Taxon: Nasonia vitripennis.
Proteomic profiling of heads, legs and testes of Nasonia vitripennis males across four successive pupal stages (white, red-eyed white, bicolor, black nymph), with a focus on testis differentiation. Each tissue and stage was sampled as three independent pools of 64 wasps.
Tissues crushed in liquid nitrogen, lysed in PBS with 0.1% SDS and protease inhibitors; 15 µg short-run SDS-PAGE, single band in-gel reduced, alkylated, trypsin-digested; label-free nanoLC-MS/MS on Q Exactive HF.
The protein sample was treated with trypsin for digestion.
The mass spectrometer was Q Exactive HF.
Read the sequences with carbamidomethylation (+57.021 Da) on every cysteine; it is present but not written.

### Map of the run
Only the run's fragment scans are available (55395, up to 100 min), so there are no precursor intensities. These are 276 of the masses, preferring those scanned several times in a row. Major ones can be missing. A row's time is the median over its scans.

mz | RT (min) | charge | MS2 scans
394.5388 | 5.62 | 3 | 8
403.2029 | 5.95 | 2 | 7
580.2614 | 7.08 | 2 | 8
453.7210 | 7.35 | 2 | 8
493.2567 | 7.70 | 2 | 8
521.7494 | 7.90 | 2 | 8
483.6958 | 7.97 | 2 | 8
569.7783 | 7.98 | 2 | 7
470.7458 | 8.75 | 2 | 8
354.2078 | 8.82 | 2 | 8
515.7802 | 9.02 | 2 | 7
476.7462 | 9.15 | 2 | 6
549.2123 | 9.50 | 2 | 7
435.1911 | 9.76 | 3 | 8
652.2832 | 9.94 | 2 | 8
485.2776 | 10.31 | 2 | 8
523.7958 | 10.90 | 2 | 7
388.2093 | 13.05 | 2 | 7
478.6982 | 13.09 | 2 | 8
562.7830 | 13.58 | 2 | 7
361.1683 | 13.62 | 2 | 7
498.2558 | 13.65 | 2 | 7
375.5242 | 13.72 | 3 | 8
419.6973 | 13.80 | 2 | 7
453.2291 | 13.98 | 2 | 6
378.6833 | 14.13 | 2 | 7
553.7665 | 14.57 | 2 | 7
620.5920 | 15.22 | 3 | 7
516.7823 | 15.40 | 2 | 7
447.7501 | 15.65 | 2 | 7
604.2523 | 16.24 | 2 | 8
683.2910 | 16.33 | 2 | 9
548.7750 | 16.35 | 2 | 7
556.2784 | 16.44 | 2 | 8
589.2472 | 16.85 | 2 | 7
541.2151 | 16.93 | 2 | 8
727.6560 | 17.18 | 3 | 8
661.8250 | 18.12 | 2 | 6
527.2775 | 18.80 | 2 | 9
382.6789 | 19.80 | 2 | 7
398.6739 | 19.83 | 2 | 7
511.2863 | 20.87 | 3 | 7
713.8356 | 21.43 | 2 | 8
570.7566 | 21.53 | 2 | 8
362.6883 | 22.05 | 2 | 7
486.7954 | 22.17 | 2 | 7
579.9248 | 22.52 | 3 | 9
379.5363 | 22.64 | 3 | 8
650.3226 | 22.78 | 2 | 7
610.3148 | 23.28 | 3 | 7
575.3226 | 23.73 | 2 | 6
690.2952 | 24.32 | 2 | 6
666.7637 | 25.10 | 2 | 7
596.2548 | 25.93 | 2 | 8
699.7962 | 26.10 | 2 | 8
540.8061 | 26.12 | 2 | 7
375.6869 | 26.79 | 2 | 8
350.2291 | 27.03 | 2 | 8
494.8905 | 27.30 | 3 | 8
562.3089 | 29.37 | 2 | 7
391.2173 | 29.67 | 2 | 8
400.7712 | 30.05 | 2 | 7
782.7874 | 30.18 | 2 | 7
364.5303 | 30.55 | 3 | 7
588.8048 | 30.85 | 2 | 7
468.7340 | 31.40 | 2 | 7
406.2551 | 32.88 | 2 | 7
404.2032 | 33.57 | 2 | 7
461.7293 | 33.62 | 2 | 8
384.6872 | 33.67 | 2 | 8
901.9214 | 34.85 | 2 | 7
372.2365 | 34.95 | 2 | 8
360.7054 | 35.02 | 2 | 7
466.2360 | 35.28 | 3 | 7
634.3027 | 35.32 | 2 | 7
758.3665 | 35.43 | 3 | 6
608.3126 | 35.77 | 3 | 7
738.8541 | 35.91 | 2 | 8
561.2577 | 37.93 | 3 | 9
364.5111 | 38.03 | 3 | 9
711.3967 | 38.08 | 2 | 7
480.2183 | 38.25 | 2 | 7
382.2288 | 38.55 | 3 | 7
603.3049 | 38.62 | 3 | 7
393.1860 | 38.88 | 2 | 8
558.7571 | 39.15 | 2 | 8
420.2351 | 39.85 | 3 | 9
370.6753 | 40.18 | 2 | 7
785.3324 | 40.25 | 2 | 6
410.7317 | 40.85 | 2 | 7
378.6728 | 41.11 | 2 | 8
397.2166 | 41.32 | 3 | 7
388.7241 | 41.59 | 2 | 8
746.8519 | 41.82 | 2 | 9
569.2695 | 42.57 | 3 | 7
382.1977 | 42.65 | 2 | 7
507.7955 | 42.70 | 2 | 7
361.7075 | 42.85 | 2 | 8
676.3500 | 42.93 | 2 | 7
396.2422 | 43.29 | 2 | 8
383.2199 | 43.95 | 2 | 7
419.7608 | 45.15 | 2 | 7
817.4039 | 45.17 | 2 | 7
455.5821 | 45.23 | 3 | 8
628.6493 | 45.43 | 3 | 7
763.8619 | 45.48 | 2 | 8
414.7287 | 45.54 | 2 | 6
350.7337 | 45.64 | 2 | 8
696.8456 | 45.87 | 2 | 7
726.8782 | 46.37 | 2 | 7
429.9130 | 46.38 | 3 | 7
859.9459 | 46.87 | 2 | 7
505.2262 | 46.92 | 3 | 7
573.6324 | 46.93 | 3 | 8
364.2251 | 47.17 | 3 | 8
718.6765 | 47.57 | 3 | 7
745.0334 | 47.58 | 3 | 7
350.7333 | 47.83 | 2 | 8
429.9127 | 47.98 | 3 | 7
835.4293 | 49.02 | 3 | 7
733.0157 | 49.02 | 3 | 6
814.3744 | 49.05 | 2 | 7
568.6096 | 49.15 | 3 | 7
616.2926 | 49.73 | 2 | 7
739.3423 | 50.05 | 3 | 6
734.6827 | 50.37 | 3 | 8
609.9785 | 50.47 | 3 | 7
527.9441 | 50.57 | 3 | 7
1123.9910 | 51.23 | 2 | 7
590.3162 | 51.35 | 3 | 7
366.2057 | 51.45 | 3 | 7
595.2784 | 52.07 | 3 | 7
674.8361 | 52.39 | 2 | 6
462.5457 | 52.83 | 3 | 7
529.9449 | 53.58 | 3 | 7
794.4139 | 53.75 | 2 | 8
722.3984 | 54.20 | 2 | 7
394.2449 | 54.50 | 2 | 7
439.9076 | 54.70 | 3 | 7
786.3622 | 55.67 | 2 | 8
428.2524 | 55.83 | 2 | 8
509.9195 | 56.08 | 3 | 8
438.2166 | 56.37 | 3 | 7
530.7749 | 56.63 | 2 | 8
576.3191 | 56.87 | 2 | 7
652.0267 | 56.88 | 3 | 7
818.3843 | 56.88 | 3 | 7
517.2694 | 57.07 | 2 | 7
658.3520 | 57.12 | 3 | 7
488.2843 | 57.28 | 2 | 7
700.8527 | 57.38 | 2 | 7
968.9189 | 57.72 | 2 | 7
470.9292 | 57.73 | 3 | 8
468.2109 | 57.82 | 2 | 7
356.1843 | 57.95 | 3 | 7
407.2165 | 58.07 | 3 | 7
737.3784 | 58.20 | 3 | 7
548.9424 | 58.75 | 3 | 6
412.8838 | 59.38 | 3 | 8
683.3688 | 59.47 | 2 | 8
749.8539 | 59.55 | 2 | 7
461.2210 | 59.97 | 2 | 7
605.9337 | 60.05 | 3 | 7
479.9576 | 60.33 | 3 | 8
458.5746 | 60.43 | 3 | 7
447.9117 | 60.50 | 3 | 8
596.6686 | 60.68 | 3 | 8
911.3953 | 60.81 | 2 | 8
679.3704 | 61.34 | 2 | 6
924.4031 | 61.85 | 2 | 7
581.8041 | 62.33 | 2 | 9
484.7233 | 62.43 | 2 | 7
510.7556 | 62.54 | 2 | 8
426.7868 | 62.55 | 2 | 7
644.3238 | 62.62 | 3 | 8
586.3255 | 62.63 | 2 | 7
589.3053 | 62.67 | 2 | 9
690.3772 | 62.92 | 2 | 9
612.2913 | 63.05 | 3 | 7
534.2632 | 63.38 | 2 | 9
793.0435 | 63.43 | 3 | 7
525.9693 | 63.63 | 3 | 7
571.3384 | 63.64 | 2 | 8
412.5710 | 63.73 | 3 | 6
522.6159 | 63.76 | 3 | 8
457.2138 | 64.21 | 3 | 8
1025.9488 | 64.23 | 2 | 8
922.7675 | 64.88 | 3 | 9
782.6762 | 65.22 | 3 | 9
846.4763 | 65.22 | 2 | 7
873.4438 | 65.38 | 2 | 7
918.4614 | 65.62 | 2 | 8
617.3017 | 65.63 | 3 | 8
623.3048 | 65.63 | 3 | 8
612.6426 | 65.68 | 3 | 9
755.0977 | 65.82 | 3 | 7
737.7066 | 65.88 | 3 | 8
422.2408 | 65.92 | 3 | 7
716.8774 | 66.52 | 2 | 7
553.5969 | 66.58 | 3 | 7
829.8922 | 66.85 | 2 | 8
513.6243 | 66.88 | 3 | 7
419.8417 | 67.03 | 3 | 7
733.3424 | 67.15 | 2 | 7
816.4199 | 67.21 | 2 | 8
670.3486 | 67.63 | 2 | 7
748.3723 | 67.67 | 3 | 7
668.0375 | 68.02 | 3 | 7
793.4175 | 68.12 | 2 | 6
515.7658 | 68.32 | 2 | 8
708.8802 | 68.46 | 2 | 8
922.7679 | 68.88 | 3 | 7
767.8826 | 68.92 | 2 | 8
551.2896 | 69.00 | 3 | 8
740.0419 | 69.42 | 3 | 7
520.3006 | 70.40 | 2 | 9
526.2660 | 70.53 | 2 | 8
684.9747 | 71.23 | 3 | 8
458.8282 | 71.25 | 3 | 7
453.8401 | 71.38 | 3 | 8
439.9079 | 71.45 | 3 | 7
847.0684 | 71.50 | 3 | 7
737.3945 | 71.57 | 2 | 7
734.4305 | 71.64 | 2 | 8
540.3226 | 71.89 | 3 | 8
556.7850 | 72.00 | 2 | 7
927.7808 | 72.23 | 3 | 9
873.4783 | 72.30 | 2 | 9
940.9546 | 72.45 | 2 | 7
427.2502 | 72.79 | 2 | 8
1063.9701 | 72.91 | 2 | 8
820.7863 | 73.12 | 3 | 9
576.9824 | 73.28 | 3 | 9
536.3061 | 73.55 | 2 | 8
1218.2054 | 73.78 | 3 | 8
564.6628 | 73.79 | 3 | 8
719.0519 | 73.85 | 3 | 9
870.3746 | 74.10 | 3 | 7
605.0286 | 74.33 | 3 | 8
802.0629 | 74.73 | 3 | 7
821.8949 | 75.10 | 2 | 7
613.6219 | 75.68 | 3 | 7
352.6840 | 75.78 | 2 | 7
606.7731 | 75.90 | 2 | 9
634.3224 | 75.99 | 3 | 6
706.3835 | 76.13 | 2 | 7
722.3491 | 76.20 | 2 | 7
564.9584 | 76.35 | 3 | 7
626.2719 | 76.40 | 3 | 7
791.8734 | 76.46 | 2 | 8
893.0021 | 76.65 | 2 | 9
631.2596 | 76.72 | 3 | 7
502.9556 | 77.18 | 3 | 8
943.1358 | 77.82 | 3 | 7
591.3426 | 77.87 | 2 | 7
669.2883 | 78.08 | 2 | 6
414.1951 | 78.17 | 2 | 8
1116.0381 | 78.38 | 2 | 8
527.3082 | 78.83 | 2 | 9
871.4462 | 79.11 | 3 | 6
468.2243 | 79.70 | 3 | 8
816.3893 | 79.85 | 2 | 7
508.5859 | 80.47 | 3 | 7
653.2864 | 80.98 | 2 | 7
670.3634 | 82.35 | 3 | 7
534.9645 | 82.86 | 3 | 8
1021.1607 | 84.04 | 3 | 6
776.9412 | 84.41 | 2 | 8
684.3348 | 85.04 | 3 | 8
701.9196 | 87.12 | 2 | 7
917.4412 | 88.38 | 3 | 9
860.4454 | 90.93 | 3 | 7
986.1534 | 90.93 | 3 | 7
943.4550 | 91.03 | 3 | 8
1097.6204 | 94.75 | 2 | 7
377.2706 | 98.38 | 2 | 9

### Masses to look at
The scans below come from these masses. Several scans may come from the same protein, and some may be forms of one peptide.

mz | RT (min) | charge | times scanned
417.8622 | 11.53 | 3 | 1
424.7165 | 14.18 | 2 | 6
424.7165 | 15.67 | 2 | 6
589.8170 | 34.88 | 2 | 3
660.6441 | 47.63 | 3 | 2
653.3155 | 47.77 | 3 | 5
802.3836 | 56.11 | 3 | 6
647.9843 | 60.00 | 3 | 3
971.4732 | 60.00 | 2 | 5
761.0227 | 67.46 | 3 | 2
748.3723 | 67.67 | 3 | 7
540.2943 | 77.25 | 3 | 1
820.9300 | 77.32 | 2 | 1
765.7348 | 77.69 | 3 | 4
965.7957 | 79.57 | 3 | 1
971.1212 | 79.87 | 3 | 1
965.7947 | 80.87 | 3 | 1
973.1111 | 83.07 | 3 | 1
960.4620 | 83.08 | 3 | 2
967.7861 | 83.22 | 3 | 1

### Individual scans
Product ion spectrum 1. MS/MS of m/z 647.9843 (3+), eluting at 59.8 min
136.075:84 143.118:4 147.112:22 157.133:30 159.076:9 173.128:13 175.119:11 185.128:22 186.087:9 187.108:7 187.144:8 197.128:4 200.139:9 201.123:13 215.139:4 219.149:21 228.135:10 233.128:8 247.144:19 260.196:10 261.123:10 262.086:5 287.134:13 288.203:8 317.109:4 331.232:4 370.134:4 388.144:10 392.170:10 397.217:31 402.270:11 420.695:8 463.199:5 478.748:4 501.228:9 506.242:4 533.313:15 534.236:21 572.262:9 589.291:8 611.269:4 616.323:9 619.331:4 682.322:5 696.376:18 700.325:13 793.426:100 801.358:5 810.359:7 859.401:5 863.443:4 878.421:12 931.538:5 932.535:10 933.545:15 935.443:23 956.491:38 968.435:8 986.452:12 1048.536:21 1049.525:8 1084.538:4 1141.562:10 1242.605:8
Best hit: LAGGSDAQTGQYPYMAAIK
ID confidence: 99%
Other possibilities: none
Protein: Peptidase S1 domain-containing protein (100114610, A0A7M7IQW6)
Fragment matches: 136.08 (imm Y), 147.11 (y1), 157.13 (a2), 159.08 (int(TG)), 185.13 (b2), 186.09 (int(GQ)), 233.13 (int(YP-CO)), 260.20 (y2), 261.12 (int(YP)), 287.13 (int(QTG)), 317.11 (int(GGSD)), 331.23 (y3), 397.22 (y7++), 402.27 (y4), 463.20 (int(PYMA)), 478.75 (y8++), 501.23 (b6), 533.31 (y5), 534.24 (int(PYMAA)), 572.26 (b7), 682.32 (b8-H2O), 696.38 (y6), 700.33 (b8), 793.43 (y7), 956.49 (y8), 968.44 (b11-H2O), 986.45 (b11), 1084.54 (y9), 1141.56 (y10), 1242.61 (y11)

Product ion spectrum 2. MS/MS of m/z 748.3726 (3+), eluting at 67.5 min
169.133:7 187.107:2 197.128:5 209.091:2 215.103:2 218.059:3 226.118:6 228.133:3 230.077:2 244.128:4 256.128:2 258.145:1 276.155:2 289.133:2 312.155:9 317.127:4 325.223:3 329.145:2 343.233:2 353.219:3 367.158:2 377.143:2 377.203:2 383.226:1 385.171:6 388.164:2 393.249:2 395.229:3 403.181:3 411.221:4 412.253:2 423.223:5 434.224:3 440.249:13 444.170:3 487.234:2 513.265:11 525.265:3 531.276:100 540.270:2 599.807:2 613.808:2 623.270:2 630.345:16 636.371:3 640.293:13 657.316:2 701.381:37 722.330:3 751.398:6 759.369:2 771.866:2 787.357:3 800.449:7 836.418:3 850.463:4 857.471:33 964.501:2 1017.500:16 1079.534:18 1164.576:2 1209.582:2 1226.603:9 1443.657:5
Best hit: DKPVPVDVNDFCGVAVPGTEK
ID confidence: 99%
Other possibilities: none
Protein: Peptidase S1 domain-containing protein (100114610, A0A7M7IQW6)
Fragment matches: 169.13 (int(PV-CO)), 187.11 (int(VD-CO)), 197.13 (int(PV)), 215.10 (int(VD)), 218.06 (int(CG)), 226.12 (b2-H2O), 228.13 (int(GVA)), 230.08 (int(ND)), 244.13 (b2), 256.13 (int(PGT)), 258.15 (y2-H2O), 276.16 (y2), 312.16 (int(PVD)), 317.13 (int(CGV)), 325.22 (int(KPV)), 329.15 (int(DVN)), 377.14 (int(NDF)), 377.20 (y3), 385.17 (int(PGTE)), 388.16 (int(CGVA)), 393.25 (int(PVPV)), 411.22 (int(VPVD)), 412.25 (a4), 423.22 (b4-NH3), 434.22 (y4), 440.25 (b4), 444.17 (int(DVND)), 513.27 (y5-H2O), 525.27 (int(PVDVN)), 531.28 (y5), 540.27 (b10++), 613.81 (b11++), 630.35 (y6), 636.37 (b6), 640.29 (int(PVDVND)), 701.38 (y7), 722.33 (b13++), 751.40 (b7), 771.87 (b14++), 800.45 (y8), 850.46 (b8), 857.47 (y9), 964.50 (b9), 1017.50 (y10), 1079.53 (b10), 1164.58 (y11), 1209.58 (b11-NH3), 1226.60 (b11), 1443.66 (b13)

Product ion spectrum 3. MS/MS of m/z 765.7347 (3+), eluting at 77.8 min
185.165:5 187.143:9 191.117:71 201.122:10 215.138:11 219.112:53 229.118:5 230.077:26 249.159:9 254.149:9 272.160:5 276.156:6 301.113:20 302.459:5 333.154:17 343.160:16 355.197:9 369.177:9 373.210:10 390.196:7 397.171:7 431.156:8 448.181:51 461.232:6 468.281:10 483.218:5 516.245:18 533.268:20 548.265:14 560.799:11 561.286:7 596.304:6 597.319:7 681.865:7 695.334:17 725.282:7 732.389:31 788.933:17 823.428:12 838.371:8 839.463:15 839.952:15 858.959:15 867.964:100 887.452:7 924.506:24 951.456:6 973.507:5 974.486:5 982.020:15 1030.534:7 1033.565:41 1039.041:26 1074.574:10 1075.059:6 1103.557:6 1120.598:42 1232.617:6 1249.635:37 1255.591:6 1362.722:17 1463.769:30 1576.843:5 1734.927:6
Best hit: FANDIGTITLESPIKFSANEK
ID confidence: 99%
Other possibilities: none
Protein: Peptidase S1 domain-containing protein (100114610, A0A7M7IQW6)
Fragment matches: 187.14 (int(TI-CO)), 191.12 (a2), 201.12 (int(DI-CO)), 215.14 (int(TI)), 219.11 (b2), 229.12 (int(DI)), 230.08 (int(ND)), 254.15 (int(IGT-H2O)), 272.16 (int(IGT)), 276.16 (y2), 301.11 (int(AND)), 333.15 (b3), 343.16 (int(NDI)), 373.21 (int(GTIT)), 390.20 (y3), 431.16 (b4-NH3), 448.18 (b4), 461.23 (y4), 548.27 (y5), 560.80 (y10++), 681.87 (y12++), 695.33 (y6), 732.39 (y13++), 788.93 (y14++), 823.43 (y7), 839.46 (y15++), 858.96 (y16-H2O++), 867.96 (y16++), 924.51 (y17++), 973.51 (y18-NH3++), 982.02 (y18++), 1030.53 (y19-NH3++), 1033.57 (y9), 1039.04 (y19++), 1120.60 (y10), 1232.62 (y11-NH3), 1249.64 (y11), 1362.72 (y12), 1463.77 (y13), 1576.84 (y14), 1734.93 (y16)

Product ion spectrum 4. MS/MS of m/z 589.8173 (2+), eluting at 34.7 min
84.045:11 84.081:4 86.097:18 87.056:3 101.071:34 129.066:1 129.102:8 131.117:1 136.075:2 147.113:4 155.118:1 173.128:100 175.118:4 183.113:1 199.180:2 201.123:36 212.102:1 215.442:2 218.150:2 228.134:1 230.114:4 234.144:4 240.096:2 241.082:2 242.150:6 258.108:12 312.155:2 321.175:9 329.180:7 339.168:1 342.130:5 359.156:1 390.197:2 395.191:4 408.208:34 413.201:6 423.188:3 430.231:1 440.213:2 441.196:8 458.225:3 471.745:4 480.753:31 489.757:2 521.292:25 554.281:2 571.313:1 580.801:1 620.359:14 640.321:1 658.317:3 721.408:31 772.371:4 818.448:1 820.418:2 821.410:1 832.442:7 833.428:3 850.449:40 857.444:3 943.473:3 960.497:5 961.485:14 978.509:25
Best hit: SLQETVISSSK
ID confidence: 99%
Other possibilities: none
Protein: Peptidase S1 domain-containing protein (100114610, A0A7M7IQW6)
Fragment matches: 84.05 (imm E-H2O), 84.08 (imm K-NH3), 86.10 (imm L/I), 101.07 (imm Q), 129.10 (y1-H2O), 147.11 (y1), 173.13 (a2), 183.11 (b2-H2O), 201.12 (b2), 230.11 (int(QE-CO)), 234.14 (y2), 240.10 (int(QE-H2O)), 242.15 (int(LQ)), 258.11 (int(QE)), 312.16 (b3-NH3), 321.18 (y3), 329.18 (b3), 359.16 (int(QET)), 390.20 (y4-H2O), 408.21 (y4), 430.23 (a4), 440.21 (b4-H2O), 441.20 (b4-NH3), 458.23 (b4), 480.75 (y9-H2O++), 489.76 (y9++), 521.29 (y5), 620.36 (y6), 721.41 (y7), 832.44 (y8-H2O), 833.43 (y8-NH3), 850.45 (y8), 960.50 (y9-H2O), 961.49 (y9-NH3), 978.51 (y9)

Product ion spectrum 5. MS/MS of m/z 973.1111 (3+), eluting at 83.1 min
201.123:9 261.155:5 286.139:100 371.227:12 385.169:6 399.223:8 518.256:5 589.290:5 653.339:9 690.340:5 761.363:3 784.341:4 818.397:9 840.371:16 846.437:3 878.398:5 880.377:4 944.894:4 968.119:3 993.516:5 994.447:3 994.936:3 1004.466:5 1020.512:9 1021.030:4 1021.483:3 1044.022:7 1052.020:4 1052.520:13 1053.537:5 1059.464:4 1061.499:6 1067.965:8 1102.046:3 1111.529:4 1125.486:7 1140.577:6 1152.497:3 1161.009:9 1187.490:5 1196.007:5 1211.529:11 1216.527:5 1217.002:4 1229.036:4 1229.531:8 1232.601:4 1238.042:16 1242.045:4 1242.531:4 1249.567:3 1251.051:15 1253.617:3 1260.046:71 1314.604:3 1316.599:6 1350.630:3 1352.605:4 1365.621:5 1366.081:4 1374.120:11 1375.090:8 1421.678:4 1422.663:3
Best hit: AVDLPTADFVENSVATSTGWGATAGAENK and a calcium ion in place of two protons (+37.947 Da), position not fixed by the fragments
ID confidence: 90%
Other possibilities: none
Protein: Peptidase S1 domain-containing protein (100114610, A0A7M7IQW6)
Fragment matches: 261.16 (y2), 286.14 (b3), 371.23 (a4), 385.17 (int(PTAD)), 399.22 (b4), 518.26 (y5), 589.29 (y6), 690.34 (y7), 818.40 (y9), 944.89 (y19++), 994.45 (y20++), 1004.47 (y10), 1059.46 (y21-NH3++), 1061.50 (y11), 1067.97 (y21++), 1125.49 (y22++), 1152.50 (y23-NH3++), 1161.01 (y23++), 1211.53 (y24++), 1249.57 (y13), 1251.05 (y25-H2O++), 1260.05 (y25++), 1316.60 (y26++), 1350.63 (y14), 1365.62 (y27-NH3++), 1374.12 (y27++), 1421.68 (y15)

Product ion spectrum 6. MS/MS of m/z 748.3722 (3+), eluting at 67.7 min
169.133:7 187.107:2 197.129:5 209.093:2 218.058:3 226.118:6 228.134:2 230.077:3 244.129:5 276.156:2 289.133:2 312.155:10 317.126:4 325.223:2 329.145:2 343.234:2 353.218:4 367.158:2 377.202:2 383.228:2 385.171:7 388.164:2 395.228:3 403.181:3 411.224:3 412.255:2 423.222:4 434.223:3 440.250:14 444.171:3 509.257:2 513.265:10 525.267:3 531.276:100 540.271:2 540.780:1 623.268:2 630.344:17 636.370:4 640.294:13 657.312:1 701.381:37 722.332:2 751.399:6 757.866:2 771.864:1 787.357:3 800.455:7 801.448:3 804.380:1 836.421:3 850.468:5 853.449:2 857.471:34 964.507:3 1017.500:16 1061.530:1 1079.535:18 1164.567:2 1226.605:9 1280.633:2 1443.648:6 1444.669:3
The same precursor as scan 2 and at about the same time. The peaks in common include that scan's y4, y5, y6, y7, y8, y9, y10 and y11.
Best hit: DKPVPVDVNDFCGVAVPGTEK
ID confidence: 99%
Other possibilities: none
Protein: Peptidase S1 domain-containing protein (100114610, A0A7M7IQW6)
Fragment matches: 169.13 (int(PV-CO)), 197.13 (int(PV)), 218.06 (int(CG)), 226.12 (b2-H2O), 228.13 (int(GVA)), 230.08 (int(ND)), 244.13 (b2), 276.16 (y2), 312.16 (int(PVD)), 317.13 (int(CGV)), 325.22 (int(KPV)), 329.15 (int(DVN)), 377.20 (y3), 385.17 (int(PGTE)), 388.16 (int(CGVA)), 411.22 (int(VPVD)), 412.26 (a4), 423.22 (b4-NH3), 434.22 (y4), 440.25 (b4), 444.17 (int(DVND)), 509.26 (y10++), 513.27 (y5-H2O), 525.27 (int(PVDVN)), 531.28 (y5), 540.27 (b10++), 630.34 (y6), 636.37 (b6), 640.29 (int(PVDVND)), 701.38 (y7), 722.33 (b13++), 751.40 (b7), 771.86 (b14++), 800.46 (y8), 850.47 (b8), 857.47 (y9), 964.51 (b9), 1017.50 (y10), 1061.53 (b10-H2O), 1079.54 (b10), 1164.57 (y11), 1226.61 (b11), 1443.65 (b13)

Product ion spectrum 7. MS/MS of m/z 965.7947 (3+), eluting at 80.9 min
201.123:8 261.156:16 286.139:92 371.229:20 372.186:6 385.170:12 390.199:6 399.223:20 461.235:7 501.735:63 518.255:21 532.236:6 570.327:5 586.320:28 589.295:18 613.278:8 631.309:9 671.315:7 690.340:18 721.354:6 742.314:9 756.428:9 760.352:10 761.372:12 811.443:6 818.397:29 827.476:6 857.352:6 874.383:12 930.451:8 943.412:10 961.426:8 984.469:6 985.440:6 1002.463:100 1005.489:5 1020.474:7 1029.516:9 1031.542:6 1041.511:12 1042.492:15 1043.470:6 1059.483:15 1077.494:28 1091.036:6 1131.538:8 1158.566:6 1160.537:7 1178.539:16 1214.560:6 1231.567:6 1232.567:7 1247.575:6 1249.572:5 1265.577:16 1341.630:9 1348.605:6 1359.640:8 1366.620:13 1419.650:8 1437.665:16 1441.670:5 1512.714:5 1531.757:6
Against scan 5, this peptide measures about 21.95 Da lighter. The peaks in common include that scan's b3, b4, y2, y5, y6, y7 and y9.
Best hit: AVDLPTADFVENSVATSTGW(ox)GATAGAENK
ID confidence: 90%
Other possibilities: none
Protein: Peptidase S1 domain-containing protein (100114610, A0A7M7IQW6)
Fragment matches: 261.16 (y2), 286.14 (b3), 371.23 (a4), 372.19 (y3-H2O), 385.17 (int(PTAD)), 390.20 (y3), 399.22 (b4), 461.24 (y4), 501.74 (y10-H2O++), 518.26 (y5), 532.24 (int(PTADF)), 589.30 (y6), 631.31 (int(PTADFV)), 690.34 (y7), 760.35 (y16-NH3++), 761.37 (y8), 818.40 (y9), 930.45 (b9), 1002.46 (y10-H2O), 1020.47 (y10), 1029.52 (b10), 1059.48 (y11-H2O), 1077.49 (y11), 1158.57 (b11), 1160.54 (y12-H2O), 1178.54 (y12), 1247.58 (y13-H2O), 1265.58 (y13), 1341.63 (b13-H2O), 1348.61 (y14-H2O), 1359.64 (b13), 1366.62 (y14), 1419.65 (y15-H2O), 1437.67 (y15), 1441.67 (b14-NH3), 1512.71 (b15-NH3)

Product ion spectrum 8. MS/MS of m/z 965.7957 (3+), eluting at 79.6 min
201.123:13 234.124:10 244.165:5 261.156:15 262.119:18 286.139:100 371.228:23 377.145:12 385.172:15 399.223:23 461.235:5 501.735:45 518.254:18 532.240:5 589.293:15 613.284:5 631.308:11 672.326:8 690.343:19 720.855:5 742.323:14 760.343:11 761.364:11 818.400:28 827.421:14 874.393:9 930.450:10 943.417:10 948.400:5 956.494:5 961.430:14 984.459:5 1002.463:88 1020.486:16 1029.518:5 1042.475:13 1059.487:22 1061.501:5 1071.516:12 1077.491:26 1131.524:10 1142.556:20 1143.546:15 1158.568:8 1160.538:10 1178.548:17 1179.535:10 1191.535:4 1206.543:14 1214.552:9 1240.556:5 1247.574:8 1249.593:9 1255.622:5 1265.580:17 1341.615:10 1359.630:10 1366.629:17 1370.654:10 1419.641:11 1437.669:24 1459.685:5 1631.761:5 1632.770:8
Same precursor as scan 7. Recurring here: scan 7's y8, y9, y10, y11, y12, y13, y14 and y15.
Best hit: AVDLPTADFVENSVATSTGW(ox)GATAGAENK
ID confidence: 90%
Other possibilities: none
Protein: Peptidase S1 domain-containing protein (100114610, A0A7M7IQW6)
Fragment matches: 261.16 (y2), 286.14 (b3), 371.23 (a4), 385.17 (int(PTAD)), 399.22 (b4), 461.24 (y4), 501.74 (y10-H2O++), 518.25 (y5), 532.24 (int(PTADF)), 589.29 (y6), 631.31 (int(PTADFV)), 672.33 (y7-H2O), 690.34 (y7), 760.34 (y16-NH3++), 761.36 (y8), 818.40 (y9), 930.45 (b9), 1002.46 (y10-H2O), 1020.49 (y10), 1029.52 (b10), 1059.49 (y11-H2O), 1077.49 (y11), 1158.57 (b11), 1160.54 (y12-H2O), 1178.55 (y12), 1191.54 (y24-H2O++), 1240.56 (y25-NH3++), 1247.57 (y13-H2O), 1265.58 (y13), 1341.62 (b13-H2O), 1359.63 (b13), 1366.63 (y14), 1419.64 (y15-H2O), 1437.67 (y15)

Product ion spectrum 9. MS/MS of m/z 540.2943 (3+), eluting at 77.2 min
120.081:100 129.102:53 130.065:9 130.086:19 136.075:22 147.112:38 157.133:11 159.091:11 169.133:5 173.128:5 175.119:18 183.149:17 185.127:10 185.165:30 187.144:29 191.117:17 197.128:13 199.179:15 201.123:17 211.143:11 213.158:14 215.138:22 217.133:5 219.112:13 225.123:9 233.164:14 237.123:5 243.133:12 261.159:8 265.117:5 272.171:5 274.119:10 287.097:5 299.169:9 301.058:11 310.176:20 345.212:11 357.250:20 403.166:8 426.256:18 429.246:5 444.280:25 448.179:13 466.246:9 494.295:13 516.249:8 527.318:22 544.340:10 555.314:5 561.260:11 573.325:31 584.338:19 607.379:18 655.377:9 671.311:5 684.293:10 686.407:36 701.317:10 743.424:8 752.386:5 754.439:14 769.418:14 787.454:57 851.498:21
Against scan 3, this peptide measures about 676.32 Da lighter. Shared peaks include scan 3's b2 and b4. Shifted by that mass: that scan's y7 to 147.11 (y1 here), y9 to 357.25 (y3 here), y10 to 444.28 (y4 here), y11 to 573.33 (y5 here), y12 to 686.41 (y6 here).
Best hit: FANDIGTITLESPIK
ID confidence: 99%
Other possibilities: none
Protein: Peptidase S1 domain-containing protein (100114610, A0A7M7IQW6)
Fragment matches: 120.08 (imm F), 129.10 (y1-H2O), 130.09 (y1-NH3), 147.11 (y1), 191.12 (a2), 219.11 (b2), 357.25 (y3), 444.28 (y4), 448.18 (b4), 555.31 (y5-H2O), 561.26 (b5), 573.33 (y5), 686.41 (y6), 701.32 (b7-H2O), 787.45 (y7)
Further peaks fit a co-eluting peptide: KLDGLQNPFLAIYK (3+, m/z 540.65): 310.18 (y2), 494.30 (y4), 527.32 (b5), 607.38 (y5), 655.38 (b6), 769.42 (b7), 851.50 (y7)

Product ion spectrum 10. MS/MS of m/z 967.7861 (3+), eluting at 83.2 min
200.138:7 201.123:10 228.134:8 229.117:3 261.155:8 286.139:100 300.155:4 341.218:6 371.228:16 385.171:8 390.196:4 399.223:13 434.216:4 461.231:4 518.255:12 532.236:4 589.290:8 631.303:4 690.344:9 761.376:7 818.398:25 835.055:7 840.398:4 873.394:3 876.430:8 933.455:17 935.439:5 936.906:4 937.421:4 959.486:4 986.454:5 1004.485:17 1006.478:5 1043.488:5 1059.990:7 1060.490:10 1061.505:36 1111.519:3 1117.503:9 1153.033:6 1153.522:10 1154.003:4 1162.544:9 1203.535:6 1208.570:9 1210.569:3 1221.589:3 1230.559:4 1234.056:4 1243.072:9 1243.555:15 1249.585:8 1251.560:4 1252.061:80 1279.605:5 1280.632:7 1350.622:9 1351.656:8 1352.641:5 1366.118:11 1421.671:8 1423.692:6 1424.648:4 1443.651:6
Relative to scan 8, the neutral mass is about 5.97 Da heavier. Recurring here: that scan's b4, y2, y4, y5, y6, y7, y8 and y9.
Best hit: AVDLPTADFVENSVATSTGWGATAGAENK + a sodium ion in place of a proton (+21.982 Da) (site open)
ID confidence: 90%
Other possibilities: none
Protein: Peptidase S1 domain-containing protein (100114610, A0A7M7IQW6)
Fragment matches: 201.12 (int(DL-CO)), 229.12 (int(DL)), 261.16 (y2), 286.14 (b3), 371.23 (a4), 385.17 (int(PTAD)), 390.20 (y3), 399.22 (b4), 461.23 (y4), 518.26 (y5), 532.24 (int(PTADF)), 589.29 (y6), 631.30 (int(PTADFV)), 690.34 (y7), 761.38 (y8), 818.40 (y9), 936.91 (y19++), 986.45 (y20++), 1004.49 (y10), 1043.49 (y11-H2O), 1059.99 (y21++), 1060.49 (y21++ 13C), 1061.51 (y11), 1117.50 (y22++), 1153.03 (y23++), 1162.54 (y12), 1203.54 (y24++), 1243.07 (y25-H2O++), 1243.56 (y25-NH3++), 1249.59 (y13), 1252.06 (y25++), 1350.62 (y14), 1366.12 (y27++), 1421.67 (y15)

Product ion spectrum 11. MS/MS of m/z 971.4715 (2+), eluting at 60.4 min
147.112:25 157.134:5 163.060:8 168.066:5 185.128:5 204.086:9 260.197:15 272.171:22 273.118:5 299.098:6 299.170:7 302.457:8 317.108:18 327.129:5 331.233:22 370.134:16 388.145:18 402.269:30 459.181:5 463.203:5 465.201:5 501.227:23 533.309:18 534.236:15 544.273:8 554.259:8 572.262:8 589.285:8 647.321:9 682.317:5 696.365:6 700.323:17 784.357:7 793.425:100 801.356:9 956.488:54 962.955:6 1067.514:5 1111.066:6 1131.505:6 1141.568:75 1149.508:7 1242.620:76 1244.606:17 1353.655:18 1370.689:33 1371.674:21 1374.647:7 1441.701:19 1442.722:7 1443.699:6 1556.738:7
Same neutral mass as scan 1, at another charge. Recurring here: scan 1's y3, y4, y5, y6, y7, y8, y10 and y11.
Best hit: LAGGSDAQTGQYPYMAAIK
ID confidence: 99%
Other possibilities: none
Protein: Peptidase S1 domain-containing protein (100114610, A0A7M7IQW6)
Fragment matches: 147.11 (y1), 157.13 (a2), 185.13 (b2), 260.20 (y2), 273.12 (int(AGGS)), 299.17 (b4), 317.11 (int(GGSD)), 331.23 (y3), 402.27 (y4), 501.23 (b6), 533.31 (y5), 534.24 (int(PYMAA)), 544.27 (a7), 554.26 (b7-H2O), 572.26 (b7), 647.32 (int(PYMAAI)), 682.32 (b8-H2O), 696.37 (y6), 700.32 (b8), 784.36 (b9-NH3), 793.43 (y7), 956.49 (y8), 962.96 (precursor-NH3++), 1067.51 (y9-NH3), 1131.51 (b12-H2O), 1141.57 (y10), 1149.51 (b12), 1242.62 (y11), 1353.66 (y12-NH3), 1370.69 (y12), 1441.70 (y13), 1556.74 (y14)

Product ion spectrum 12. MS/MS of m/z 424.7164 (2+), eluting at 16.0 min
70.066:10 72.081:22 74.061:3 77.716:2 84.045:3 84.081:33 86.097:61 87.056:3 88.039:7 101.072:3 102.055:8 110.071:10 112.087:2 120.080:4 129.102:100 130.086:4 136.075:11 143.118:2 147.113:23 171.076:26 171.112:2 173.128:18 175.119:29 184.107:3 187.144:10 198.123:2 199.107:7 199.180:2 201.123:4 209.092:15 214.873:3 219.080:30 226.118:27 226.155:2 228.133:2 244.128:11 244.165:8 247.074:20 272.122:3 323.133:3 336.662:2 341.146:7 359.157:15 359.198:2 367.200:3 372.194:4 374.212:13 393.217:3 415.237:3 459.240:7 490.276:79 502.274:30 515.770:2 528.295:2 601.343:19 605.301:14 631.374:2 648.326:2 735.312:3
Best hit: DKDPAFR
ID confidence: 98%
Other possibilities: none
Protein: Peptidase S1 domain-containing protein (100114610, A0A7M7IQW6)
Fragment matches: 70.07 (imm P), 84.08 (imm K-NH3), 88.04 (a1), 112.09 (imm R-NH3), 120.08 (imm F), 175.12 (y1), 226.12 (b2-H2O), 244.13 (b2), 341.15 (b3-H2O), 359.16 (b3), 367.20 (y6++), 393.22 (y3), 490.28 (y4), 605.30 (y5)

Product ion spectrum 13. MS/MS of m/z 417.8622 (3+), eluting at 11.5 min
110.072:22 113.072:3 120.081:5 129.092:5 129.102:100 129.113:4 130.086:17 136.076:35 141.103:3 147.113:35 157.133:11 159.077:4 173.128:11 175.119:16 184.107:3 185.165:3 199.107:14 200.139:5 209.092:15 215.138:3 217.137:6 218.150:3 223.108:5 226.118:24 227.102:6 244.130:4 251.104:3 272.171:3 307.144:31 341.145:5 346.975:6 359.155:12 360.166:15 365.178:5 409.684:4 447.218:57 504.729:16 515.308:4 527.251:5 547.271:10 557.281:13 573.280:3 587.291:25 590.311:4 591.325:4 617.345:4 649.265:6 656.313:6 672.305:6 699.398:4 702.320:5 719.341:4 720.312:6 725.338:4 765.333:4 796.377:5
Relative to scan 12, this peptide measures about 403.15 Da heavier. Recurring here: that scan's b2 and b3. Shifted by that mass: that scan's y3 to 796.38 (y6 here).
Best hit: DKDPAFRDCK
ID confidence: 90%
Other possibilities: none
Protein: Peptidase S1 domain-containing protein (100114610, A0A7M7IQW6)
Fragment matches: 120.08 (imm F), 129.10 (y1-H2O), 129.11 (imm R), 130.09 (y1-NH3), 147.11 (y1), 226.12 (b2-H2O), 227.10 (b2-NH3), 244.13 (b2), 307.14 (y2), 341.15 (b3-H2O), 359.16 (b3), 447.22 (y7++), 504.73 (y8++), 527.25 (b5), 587.29 (int(PAFRD)), 725.34 (y5), 796.38 (y6)

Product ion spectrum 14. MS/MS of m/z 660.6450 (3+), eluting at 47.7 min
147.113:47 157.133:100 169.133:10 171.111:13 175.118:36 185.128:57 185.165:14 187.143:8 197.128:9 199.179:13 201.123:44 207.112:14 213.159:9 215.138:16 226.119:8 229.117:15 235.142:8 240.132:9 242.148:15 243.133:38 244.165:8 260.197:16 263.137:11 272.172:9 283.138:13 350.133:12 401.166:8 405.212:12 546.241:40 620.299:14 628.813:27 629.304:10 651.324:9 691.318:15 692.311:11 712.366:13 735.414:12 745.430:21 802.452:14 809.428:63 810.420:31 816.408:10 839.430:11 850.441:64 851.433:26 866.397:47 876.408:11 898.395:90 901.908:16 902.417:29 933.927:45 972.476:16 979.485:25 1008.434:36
Best hit: LAGGSDAQTGQYPYM(ox)AAIK + a sodium ion in place of a proton (+21.982 Da) (site open)
ID confidence: 40%
Other possibilities: none
Protein: Peptidase S1 domain-containing protein (100114610, A0A7M7IQW6), if the peptide is right
Fragment matches: 147.11 (y1), 157.13 (a2), 185.13 (b2), 242.15 (b3), 260.20 (y2), 405.21 (y7++), 712.37 (y6), 809.43 (y7), 866.40 (y17-CH4SO++), 898.40 (y17++), 933.93 (y18++), 972.48 (y8), 1008.43 (b11)

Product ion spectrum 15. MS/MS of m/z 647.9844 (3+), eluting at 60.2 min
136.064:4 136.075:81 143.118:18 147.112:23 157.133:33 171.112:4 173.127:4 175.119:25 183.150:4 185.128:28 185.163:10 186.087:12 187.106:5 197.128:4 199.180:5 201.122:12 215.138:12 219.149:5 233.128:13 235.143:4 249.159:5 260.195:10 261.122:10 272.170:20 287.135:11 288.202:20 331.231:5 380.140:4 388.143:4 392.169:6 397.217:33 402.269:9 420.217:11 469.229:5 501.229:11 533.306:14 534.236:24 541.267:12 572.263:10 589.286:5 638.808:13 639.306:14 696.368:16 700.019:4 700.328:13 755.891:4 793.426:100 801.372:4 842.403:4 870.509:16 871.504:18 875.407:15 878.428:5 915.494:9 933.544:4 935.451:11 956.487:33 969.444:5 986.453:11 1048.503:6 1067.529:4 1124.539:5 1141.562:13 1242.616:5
The same precursor as scan 1 and at about the same time. The peaks in common include scan 1's y4, y5, y6, y7, y7++, y8, y10 and y11.
Best hit: LAGGSDAQTGQYPYMAAIK
ID confidence: 99%
Other possibilities: none
Protein: Peptidase S1 domain-containing protein (100114610, A0A7M7IQW6)
Fragment matches: 136.08 (imm Y), 147.11 (y1), 157.13 (a2), 185.13 (b2), 186.09 (int(GQ)), 233.13 (int(YP-CO)), 260.20 (y2), 261.12 (int(YP)), 287.14 (int(QTG)), 331.23 (y3), 397.22 (y7++), 402.27 (y4), 501.23 (b6), 533.31 (y5), 534.24 (int(PYMAA)), 572.26 (b7), 696.37 (y6), 700.33 (b8), 793.43 (y7), 801.37 (b9), 956.49 (y8), 986.45 (b11), 1067.53 (y9-NH3), 1124.54 (y10-NH3), 1141.56 (y10), 1242.62 (y11)

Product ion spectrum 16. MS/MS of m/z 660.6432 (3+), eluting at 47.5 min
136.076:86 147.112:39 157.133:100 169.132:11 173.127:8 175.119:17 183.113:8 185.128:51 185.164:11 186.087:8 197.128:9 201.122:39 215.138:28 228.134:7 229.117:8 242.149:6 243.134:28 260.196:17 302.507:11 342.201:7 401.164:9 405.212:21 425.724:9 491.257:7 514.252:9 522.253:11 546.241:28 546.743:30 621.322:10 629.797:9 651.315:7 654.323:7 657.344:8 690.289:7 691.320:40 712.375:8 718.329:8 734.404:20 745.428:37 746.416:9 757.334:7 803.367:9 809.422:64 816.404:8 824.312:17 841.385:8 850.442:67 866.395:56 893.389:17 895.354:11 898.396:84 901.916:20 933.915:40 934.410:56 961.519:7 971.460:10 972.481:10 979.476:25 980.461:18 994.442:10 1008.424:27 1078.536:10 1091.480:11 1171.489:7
Compared with scan 15, the neutral mass is about 37.98 Da heavier. Recurring here: that scan's b2, y1 and y2.
Best hit: LAGGSDAQTGQYPYM(ox)AAIK, carrying a sodium ion in place of a proton (+21.982 Da) at an undetermined site
ID confidence: 90%
Other possibilities: none
Protein: Peptidase S1 domain-containing protein (100114610, A0A7M7IQW6)
Fragment matches: 136.08 (imm Y), 147.11 (y1), 157.13 (a2), 185.13 (b2), 186.09 (int(GQ)), 242.15 (b3), 260.20 (y2), 405.21 (y7++), 712.38 (y6), 809.42 (y7), 841.39 (y15++), 866.40 (y17-CH4SO++), 898.40 (y17++), 901.92 (y18-CH4SO++), 933.92 (y18++), 934.41 (y18++ 13C), 972.48 (y8), 1008.42 (b11), 1171.49 (b12)

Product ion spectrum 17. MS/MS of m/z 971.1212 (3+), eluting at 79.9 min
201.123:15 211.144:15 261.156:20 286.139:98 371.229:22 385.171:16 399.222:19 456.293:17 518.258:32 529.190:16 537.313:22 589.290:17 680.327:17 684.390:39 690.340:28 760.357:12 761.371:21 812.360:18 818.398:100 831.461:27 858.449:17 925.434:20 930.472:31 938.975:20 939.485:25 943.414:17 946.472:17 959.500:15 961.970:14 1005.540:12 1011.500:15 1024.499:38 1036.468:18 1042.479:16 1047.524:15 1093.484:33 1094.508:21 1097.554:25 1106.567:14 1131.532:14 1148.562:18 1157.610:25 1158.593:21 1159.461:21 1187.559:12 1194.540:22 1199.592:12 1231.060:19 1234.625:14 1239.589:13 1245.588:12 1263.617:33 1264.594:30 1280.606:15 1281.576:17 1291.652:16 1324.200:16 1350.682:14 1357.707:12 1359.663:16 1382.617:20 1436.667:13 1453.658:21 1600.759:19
Against scan 5, the neutral mass is about 5.97 Da lighter. The peaks in common include scan 5's b3, b4, y2, y5, y6, y7 and y9.
Best hit: AVDLPTADFVENSVATSTGW(diox)GATAGAENK
ID confidence: 90%
Other possibilities: none
Protein: Peptidase S1 domain-containing protein (100114610, A0A7M7IQW6)
Fragment matches: 261.16 (y2), 286.14 (b3), 371.23 (a4), 385.17 (int(PTAD)), 399.22 (b4), 518.26 (y5), 589.29 (y6), 690.34 (y7), 761.37 (y8), 818.40 (y9), 930.47 (b9), 1011.50 (b10-H2O), 1036.47 (y10), 1093.48 (y11), 1194.54 (y12), 1281.58 (y13), 1359.66 (b13), 1382.62 (y14), 1453.66 (y15)

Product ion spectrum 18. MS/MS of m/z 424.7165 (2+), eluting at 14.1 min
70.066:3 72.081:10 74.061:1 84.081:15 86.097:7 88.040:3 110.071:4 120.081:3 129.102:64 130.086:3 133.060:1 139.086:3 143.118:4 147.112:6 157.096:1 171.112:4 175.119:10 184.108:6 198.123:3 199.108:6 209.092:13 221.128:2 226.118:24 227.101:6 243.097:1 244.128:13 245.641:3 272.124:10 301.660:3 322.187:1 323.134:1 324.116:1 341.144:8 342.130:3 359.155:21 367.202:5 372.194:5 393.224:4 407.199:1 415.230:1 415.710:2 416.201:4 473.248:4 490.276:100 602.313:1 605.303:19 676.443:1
Same precursor as scan 12, but 2 min earlier. Shared peaks include that scan's b2, b3, y1, y3, y4, y5 and y6++.
Best hit: DKDPAFR
ID confidence: 99%
Other possibilities: none
Protein: Peptidase S1 domain-containing protein (100114610, A0A7M7IQW6)
Fragment matches: 70.07 (imm P), 84.08 (imm K-NH3), 88.04 (a1), 120.08 (imm F), 175.12 (y1), 226.12 (b2-H2O), 227.10 (b2-NH3), 244.13 (b2), 245.64 (y4++), 322.19 (y2), 341.14 (b3-H2O), 342.13 (b3-NH3), 359.16 (b3), 367.20 (y6++), 393.22 (y3), 415.71 (precursor-H2O++), 416.20 (precursor-NH3++), 473.25 (y4-NH3), 490.28 (y4), 605.30 (y5)

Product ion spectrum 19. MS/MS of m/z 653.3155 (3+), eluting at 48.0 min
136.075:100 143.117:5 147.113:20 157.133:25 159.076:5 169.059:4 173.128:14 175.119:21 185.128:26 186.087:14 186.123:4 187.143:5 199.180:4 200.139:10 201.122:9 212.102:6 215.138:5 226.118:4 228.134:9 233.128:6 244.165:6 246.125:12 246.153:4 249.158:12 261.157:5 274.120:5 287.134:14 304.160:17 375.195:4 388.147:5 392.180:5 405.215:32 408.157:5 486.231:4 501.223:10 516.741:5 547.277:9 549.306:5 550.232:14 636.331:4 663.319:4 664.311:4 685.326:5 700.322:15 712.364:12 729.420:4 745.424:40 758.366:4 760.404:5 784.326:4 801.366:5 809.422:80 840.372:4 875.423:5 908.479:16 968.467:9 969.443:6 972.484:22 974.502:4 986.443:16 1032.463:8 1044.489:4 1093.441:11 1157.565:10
Relative to scan 15, the neutral mass is about 15.99 Da heavier. Recurring here: that scan's b2, b6, b8, b9, b11 and y1. Moved by the same mass, divided by the ion's charge: that scan's y5 to 549.31, y6 to 712.36, y7 to 809.42, y7++ to 405.22, y8 to 972.48.
Best hit: LAGGSDAQTGQYPYM(ox)AAIK
ID confidence: 99%
Other possibilities: none
Protein: Peptidase S1 domain-containing protein (100114610, A0A7M7IQW6)
Fragment matches: 136.08 (imm Y), 147.11 (y1), 157.13 (a2), 159.08 (int(TG)), 185.13 (b2), 186.09 (int(GQ)), 287.13 (int(QTG)), 405.22 (y7++), 408.16 (int(PYM(ox))), 501.22 (b6), 549.31 (y5), 550.23 (int(PYM(ox)AA)), 663.32 (int(PYM(ox)AAI)), 685.33 (y12-NH3++), 700.32 (b8), 712.36 (y6), 745.42 (y7-CH4SO), 801.37 (b9), 809.42 (y7), 840.37 (b10-H2O), 908.48 (y8-CH4SO), 972.48 (y8), 986.44 (b11), 1157.57 (y10)

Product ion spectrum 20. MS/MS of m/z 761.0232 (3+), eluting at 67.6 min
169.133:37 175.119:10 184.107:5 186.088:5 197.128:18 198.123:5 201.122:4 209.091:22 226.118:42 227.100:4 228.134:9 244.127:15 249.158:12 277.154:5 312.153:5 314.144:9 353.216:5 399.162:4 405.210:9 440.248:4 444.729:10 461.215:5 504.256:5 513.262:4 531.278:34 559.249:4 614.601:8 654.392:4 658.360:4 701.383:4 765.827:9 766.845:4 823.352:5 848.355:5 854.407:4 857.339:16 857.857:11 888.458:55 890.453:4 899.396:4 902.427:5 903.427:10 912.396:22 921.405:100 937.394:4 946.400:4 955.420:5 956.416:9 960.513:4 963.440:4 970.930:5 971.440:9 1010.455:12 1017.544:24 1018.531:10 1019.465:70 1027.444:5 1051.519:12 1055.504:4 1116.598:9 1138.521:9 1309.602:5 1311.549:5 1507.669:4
Best hit: DKPVPVDVNDFCGVAVPGTEK + a potassium ion in place of a proton (+37.956 Da) (site open)
ID confidence: 40%
Other possibilities: none
Protein: Peptidase S1 domain-containing protein (100114610, A0A7M7IQW6), if the peptide is right
Fragment matches: 169.13 (int(PV-CO)), 197.13 (int(PV)), 226.12 (b2-H2O), 227.10 (b2-NH3), 228.13 (int(GVA)), 244.13 (b2), 312.15 (int(PVD)), 440.25 (b4), 513.26 (y5-H2O), 531.28 (y5), 559.25 (b10++), 701.38 (y7), 765.83 (y14++), 823.35 (y15++), 912.40 (y17-H2O++), 921.41 (y17++), 970.93 (y18++), 971.44 (y18++ 13C), 1010.46 (y19-H2O++), 1019.47 (y19++)

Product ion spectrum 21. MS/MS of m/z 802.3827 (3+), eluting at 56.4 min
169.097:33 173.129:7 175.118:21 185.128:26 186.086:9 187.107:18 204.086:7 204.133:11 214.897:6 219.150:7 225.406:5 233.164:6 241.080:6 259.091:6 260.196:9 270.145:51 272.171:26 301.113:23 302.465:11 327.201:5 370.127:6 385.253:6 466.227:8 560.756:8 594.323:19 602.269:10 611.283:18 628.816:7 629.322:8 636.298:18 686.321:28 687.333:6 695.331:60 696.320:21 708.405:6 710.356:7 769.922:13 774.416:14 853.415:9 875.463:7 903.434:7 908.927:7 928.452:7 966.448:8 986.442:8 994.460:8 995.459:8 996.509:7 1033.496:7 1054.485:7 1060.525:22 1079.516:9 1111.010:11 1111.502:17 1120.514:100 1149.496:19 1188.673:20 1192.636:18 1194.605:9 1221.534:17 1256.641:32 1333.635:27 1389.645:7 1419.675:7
Compared with scan 19, the neutral mass is about 447.20 Da heavier. The peaks in common include that scan's b2 and b11. Moved by the same mass, divided by the ion's charge: scan 19's y1 to 594.32 (y5 here), y5 to 996.51 (y9 here), y7 to 1256.64 (y11 here), y7++ to 628.82 (y11++ here), y8 to 1419.68 (y12 here).
Best hit: LAGGSDAQTGQYPYM(ox)AAIKFDGK
ID confidence: 90%
Other possibilities: none
Protein: Peptidase S1 domain-containing protein (100114610, A0A7M7IQW6)
Fragment matches: 185.13 (b2), 186.09 (int(AGG)), 187.11 (y2-NH3), 204.13 (y2), 466.23 (y4), 594.32 (y5), 628.82 (y11++), 629.32 (y11++ 13C), 710.36 (y12++), 853.42 (y15++), 908.93 (y16-NH3++), 986.44 (b11), 996.51 (y9), 1111.01 (y21++), 1111.50 (y21++ 13C), 1149.50 (b12), 1192.64 (y11-CH4SO), 1256.64 (y11), 1419.68 (y12)

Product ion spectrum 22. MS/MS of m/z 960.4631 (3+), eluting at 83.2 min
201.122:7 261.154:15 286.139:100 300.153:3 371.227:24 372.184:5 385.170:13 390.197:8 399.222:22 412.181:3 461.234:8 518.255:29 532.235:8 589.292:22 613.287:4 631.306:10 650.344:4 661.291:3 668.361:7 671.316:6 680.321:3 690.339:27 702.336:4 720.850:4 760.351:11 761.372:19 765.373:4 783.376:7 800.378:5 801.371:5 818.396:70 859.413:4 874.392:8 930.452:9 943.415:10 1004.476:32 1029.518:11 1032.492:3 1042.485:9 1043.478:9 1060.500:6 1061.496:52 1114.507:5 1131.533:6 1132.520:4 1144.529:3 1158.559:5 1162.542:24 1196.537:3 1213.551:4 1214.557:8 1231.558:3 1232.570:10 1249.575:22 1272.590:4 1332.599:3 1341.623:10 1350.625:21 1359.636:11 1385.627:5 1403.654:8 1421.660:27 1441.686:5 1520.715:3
Compared with scan 7, this peptide measures about 15.99 Da lighter. Recurring here: scan 7's y2, y3, y4, y5, y6, y7, y8 and y9. Moved by the same mass: that scan's y10 to 1004.48, y11 to 1061.50, y12 to 1162.54, y13 to 1249.58, y14 to 1350.63.
Best hit: AVDLPTADFVENSVATSTGWGATAGAENK
ID confidence: 99%
Other possibilities: none
Protein: Peptidase S1 domain-containing protein (100114610, A0A7M7IQW6)
Fragment matches: 261.15 (y2), 286.14 (b3), 371.23 (a4), 372.18 (y3-H2O), 385.17 (int(PTAD)), 390.20 (y3), 399.22 (b4), 461.23 (y4), 518.26 (y5), 532.24 (int(PTADF)), 589.29 (y6), 631.31 (int(PTADFV)), 650.34 (b7-H2O), 668.36 (b7), 690.34 (y7), 761.37 (y8), 765.37 (b8-H2O), 800.38 (y9-H2O), 801.37 (y9-NH3), 818.40 (y9), 930.45 (b9), 1004.48 (y10), 1029.52 (b10), 1043.48 (y11-H2O), 1061.50 (y11), 1144.53 (y12-H2O), 1158.56 (b11), 1162.54 (y12), 1231.56 (y13-H2O), 1249.58 (y13), 1341.62 (b13-H2O), 1350.63 (y14), 1359.64 (b13), 1403.65 (y15-H2O), 1421.66 (y15), 1441.69 (b14-NH3), 1520.72 (y16)

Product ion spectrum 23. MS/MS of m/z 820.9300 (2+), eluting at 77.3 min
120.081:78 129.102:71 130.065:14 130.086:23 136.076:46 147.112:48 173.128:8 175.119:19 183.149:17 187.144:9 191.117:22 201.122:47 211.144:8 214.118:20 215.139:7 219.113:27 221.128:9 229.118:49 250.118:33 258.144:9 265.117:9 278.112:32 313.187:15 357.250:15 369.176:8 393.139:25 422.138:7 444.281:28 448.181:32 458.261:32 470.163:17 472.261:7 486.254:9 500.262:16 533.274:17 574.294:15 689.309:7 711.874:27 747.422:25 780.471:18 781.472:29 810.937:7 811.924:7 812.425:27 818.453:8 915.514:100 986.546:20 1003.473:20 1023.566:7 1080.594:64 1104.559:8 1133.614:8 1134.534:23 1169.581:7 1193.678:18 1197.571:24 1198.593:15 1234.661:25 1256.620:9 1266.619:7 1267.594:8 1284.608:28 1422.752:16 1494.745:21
Against scan 9, this peptide measures about 21.98 Da heavier. Shared peaks include that scan's b2, b4, y1, y3 and y4.
Best hit: FANDIGTITLESPIK plus a sodium ion in place of a proton (+21.982 Da), site not determined
ID confidence: 90%
Other possibilities: none
Protein: Peptidase S1 domain-containing protein (100114610, A0A7M7IQW6)
Fragment matches: 120.08 (imm F), 129.10 (y1-H2O), 130.09 (y1-NH3), 147.11 (y1), 191.12 (a2), 219.11 (b2), 357.25 (y3), 444.28 (y4), 448.18 (b4), 711.87 (y13++), 811.92 (precursor-H2O++), 812.43 (precursor-NH3++), 1023.57 (y9), 1080.59 (y10), 1169.58 (a11), 1193.68 (y11), 1197.57 (b11), 1256.62 (a12), 1267.59 (b12-NH3), 1284.61 (b12), 1422.75 (y13), 1494.75 (b14)

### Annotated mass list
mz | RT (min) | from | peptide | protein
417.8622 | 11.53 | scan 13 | DKDPAFRDCK | Peptidase S1 domain-containing protein (A0A7M7IQW6)
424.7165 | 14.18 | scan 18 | DKDPAFR | Peptidase S1 domain-containing protein (A0A7M7IQW6)
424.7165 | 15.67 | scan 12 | DKDPAFR | Peptidase S1 domain-containing protein (A0A7M7IQW6)
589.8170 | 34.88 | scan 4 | SLQETVISSSK | Peptidase S1 domain-containing protein (A0A7M7IQW6)
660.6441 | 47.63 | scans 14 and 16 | LAGGSDAQTGQYPYM(ox)AAIK with a sodium ion in place of a proton (+21.982 Da) (unlocalised) | Peptidase S1 domain-containing protein (A0A7M7IQW6)
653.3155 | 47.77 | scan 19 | LAGGSDAQTGQYPYM(ox)AAIK | Peptidase S1 domain-containing protein (A0A7M7IQW6)
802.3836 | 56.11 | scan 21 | LAGGSDAQTGQYPYM(ox)AAIKFDGK | Peptidase S1 domain-containing protein (A0A7M7IQW6)
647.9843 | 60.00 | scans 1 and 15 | LAGGSDAQTGQYPYMAAIK | Peptidase S1 domain-containing protein (A0A7M7IQW6)
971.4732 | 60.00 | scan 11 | LAGGSDAQTGQYPYMAAIK | Peptidase S1 domain-containing protein (A0A7M7IQW6)
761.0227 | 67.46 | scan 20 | DKPVPVDVNDFCGVAVPGTEK with a potassium ion in place of a proton (+37.956 Da); the site is not settled (only a guess) | Peptidase S1 domain-containing protein (A0A7M7IQW6), if the peptide is right
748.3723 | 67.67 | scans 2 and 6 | DKPVPVDVNDFCGVAVPGTEK | Peptidase S1 domain-containing protein (A0A7M7IQW6)
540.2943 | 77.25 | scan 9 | FANDIGTITLESPIK | Peptidase S1 domain-containing protein (A0A7M7IQW6)
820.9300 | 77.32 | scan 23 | FANDIGTITLESPIK and a sodium ion in place of a proton (+21.982 Da), position not fixed by the fragments | Peptidase S1 domain-containing protein (A0A7M7IQW6)
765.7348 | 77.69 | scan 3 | FANDIGTITLESPIKFSANEK | Peptidase S1 domain-containing protein (A0A7M7IQW6)
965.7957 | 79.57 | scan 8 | AVDLPTADFVENSVATSTGW(ox)GATAGAENK | Peptidase S1 domain-containing protein (A0A7M7IQW6)
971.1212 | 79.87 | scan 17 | AVDLPTADFVENSVATSTGW(diox)GATAGAENK | Peptidase S1 domain-containing protein (A0A7M7IQW6)
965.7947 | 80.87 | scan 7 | AVDLPTADFVENSVATSTGW(ox)GATAGAENK | Peptidase S1 domain-containing protein (A0A7M7IQW6)
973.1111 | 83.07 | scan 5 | AVDLPTADFVENSVATSTGWGATAGAENK plus a calcium ion in place of two protons (+37.947 Da), site not determined | Peptidase S1 domain-containing protein (A0A7M7IQW6)
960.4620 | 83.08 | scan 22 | AVDLPTADFVENSVATSTGWGATAGAENK | Peptidase S1 domain-containing protein (A0A7M7IQW6)
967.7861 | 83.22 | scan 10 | AVDLPTADFVENSVATSTGWGATAGAENK and a sodium ion in place of a proton (+21.982 Da), position not fixed by the fragments | Peptidase S1 domain-containing protein (A0A7M7IQW6)

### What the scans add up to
- Scans 1, 2, 3, 4, 5, 6, 7, 8, 9, 10, 11, 12, 13, 15, 16, 17, 18, 19, 21, 22 and 23: 9 peptides of Peptidase S1 domain-containing protein (100114610, A0A7M7IQW6). These scans cover residues 27-49, 75-84, 119-168, 175-185 and 192-212 of its 262 residues. Scans 14 and 20 may belong here too.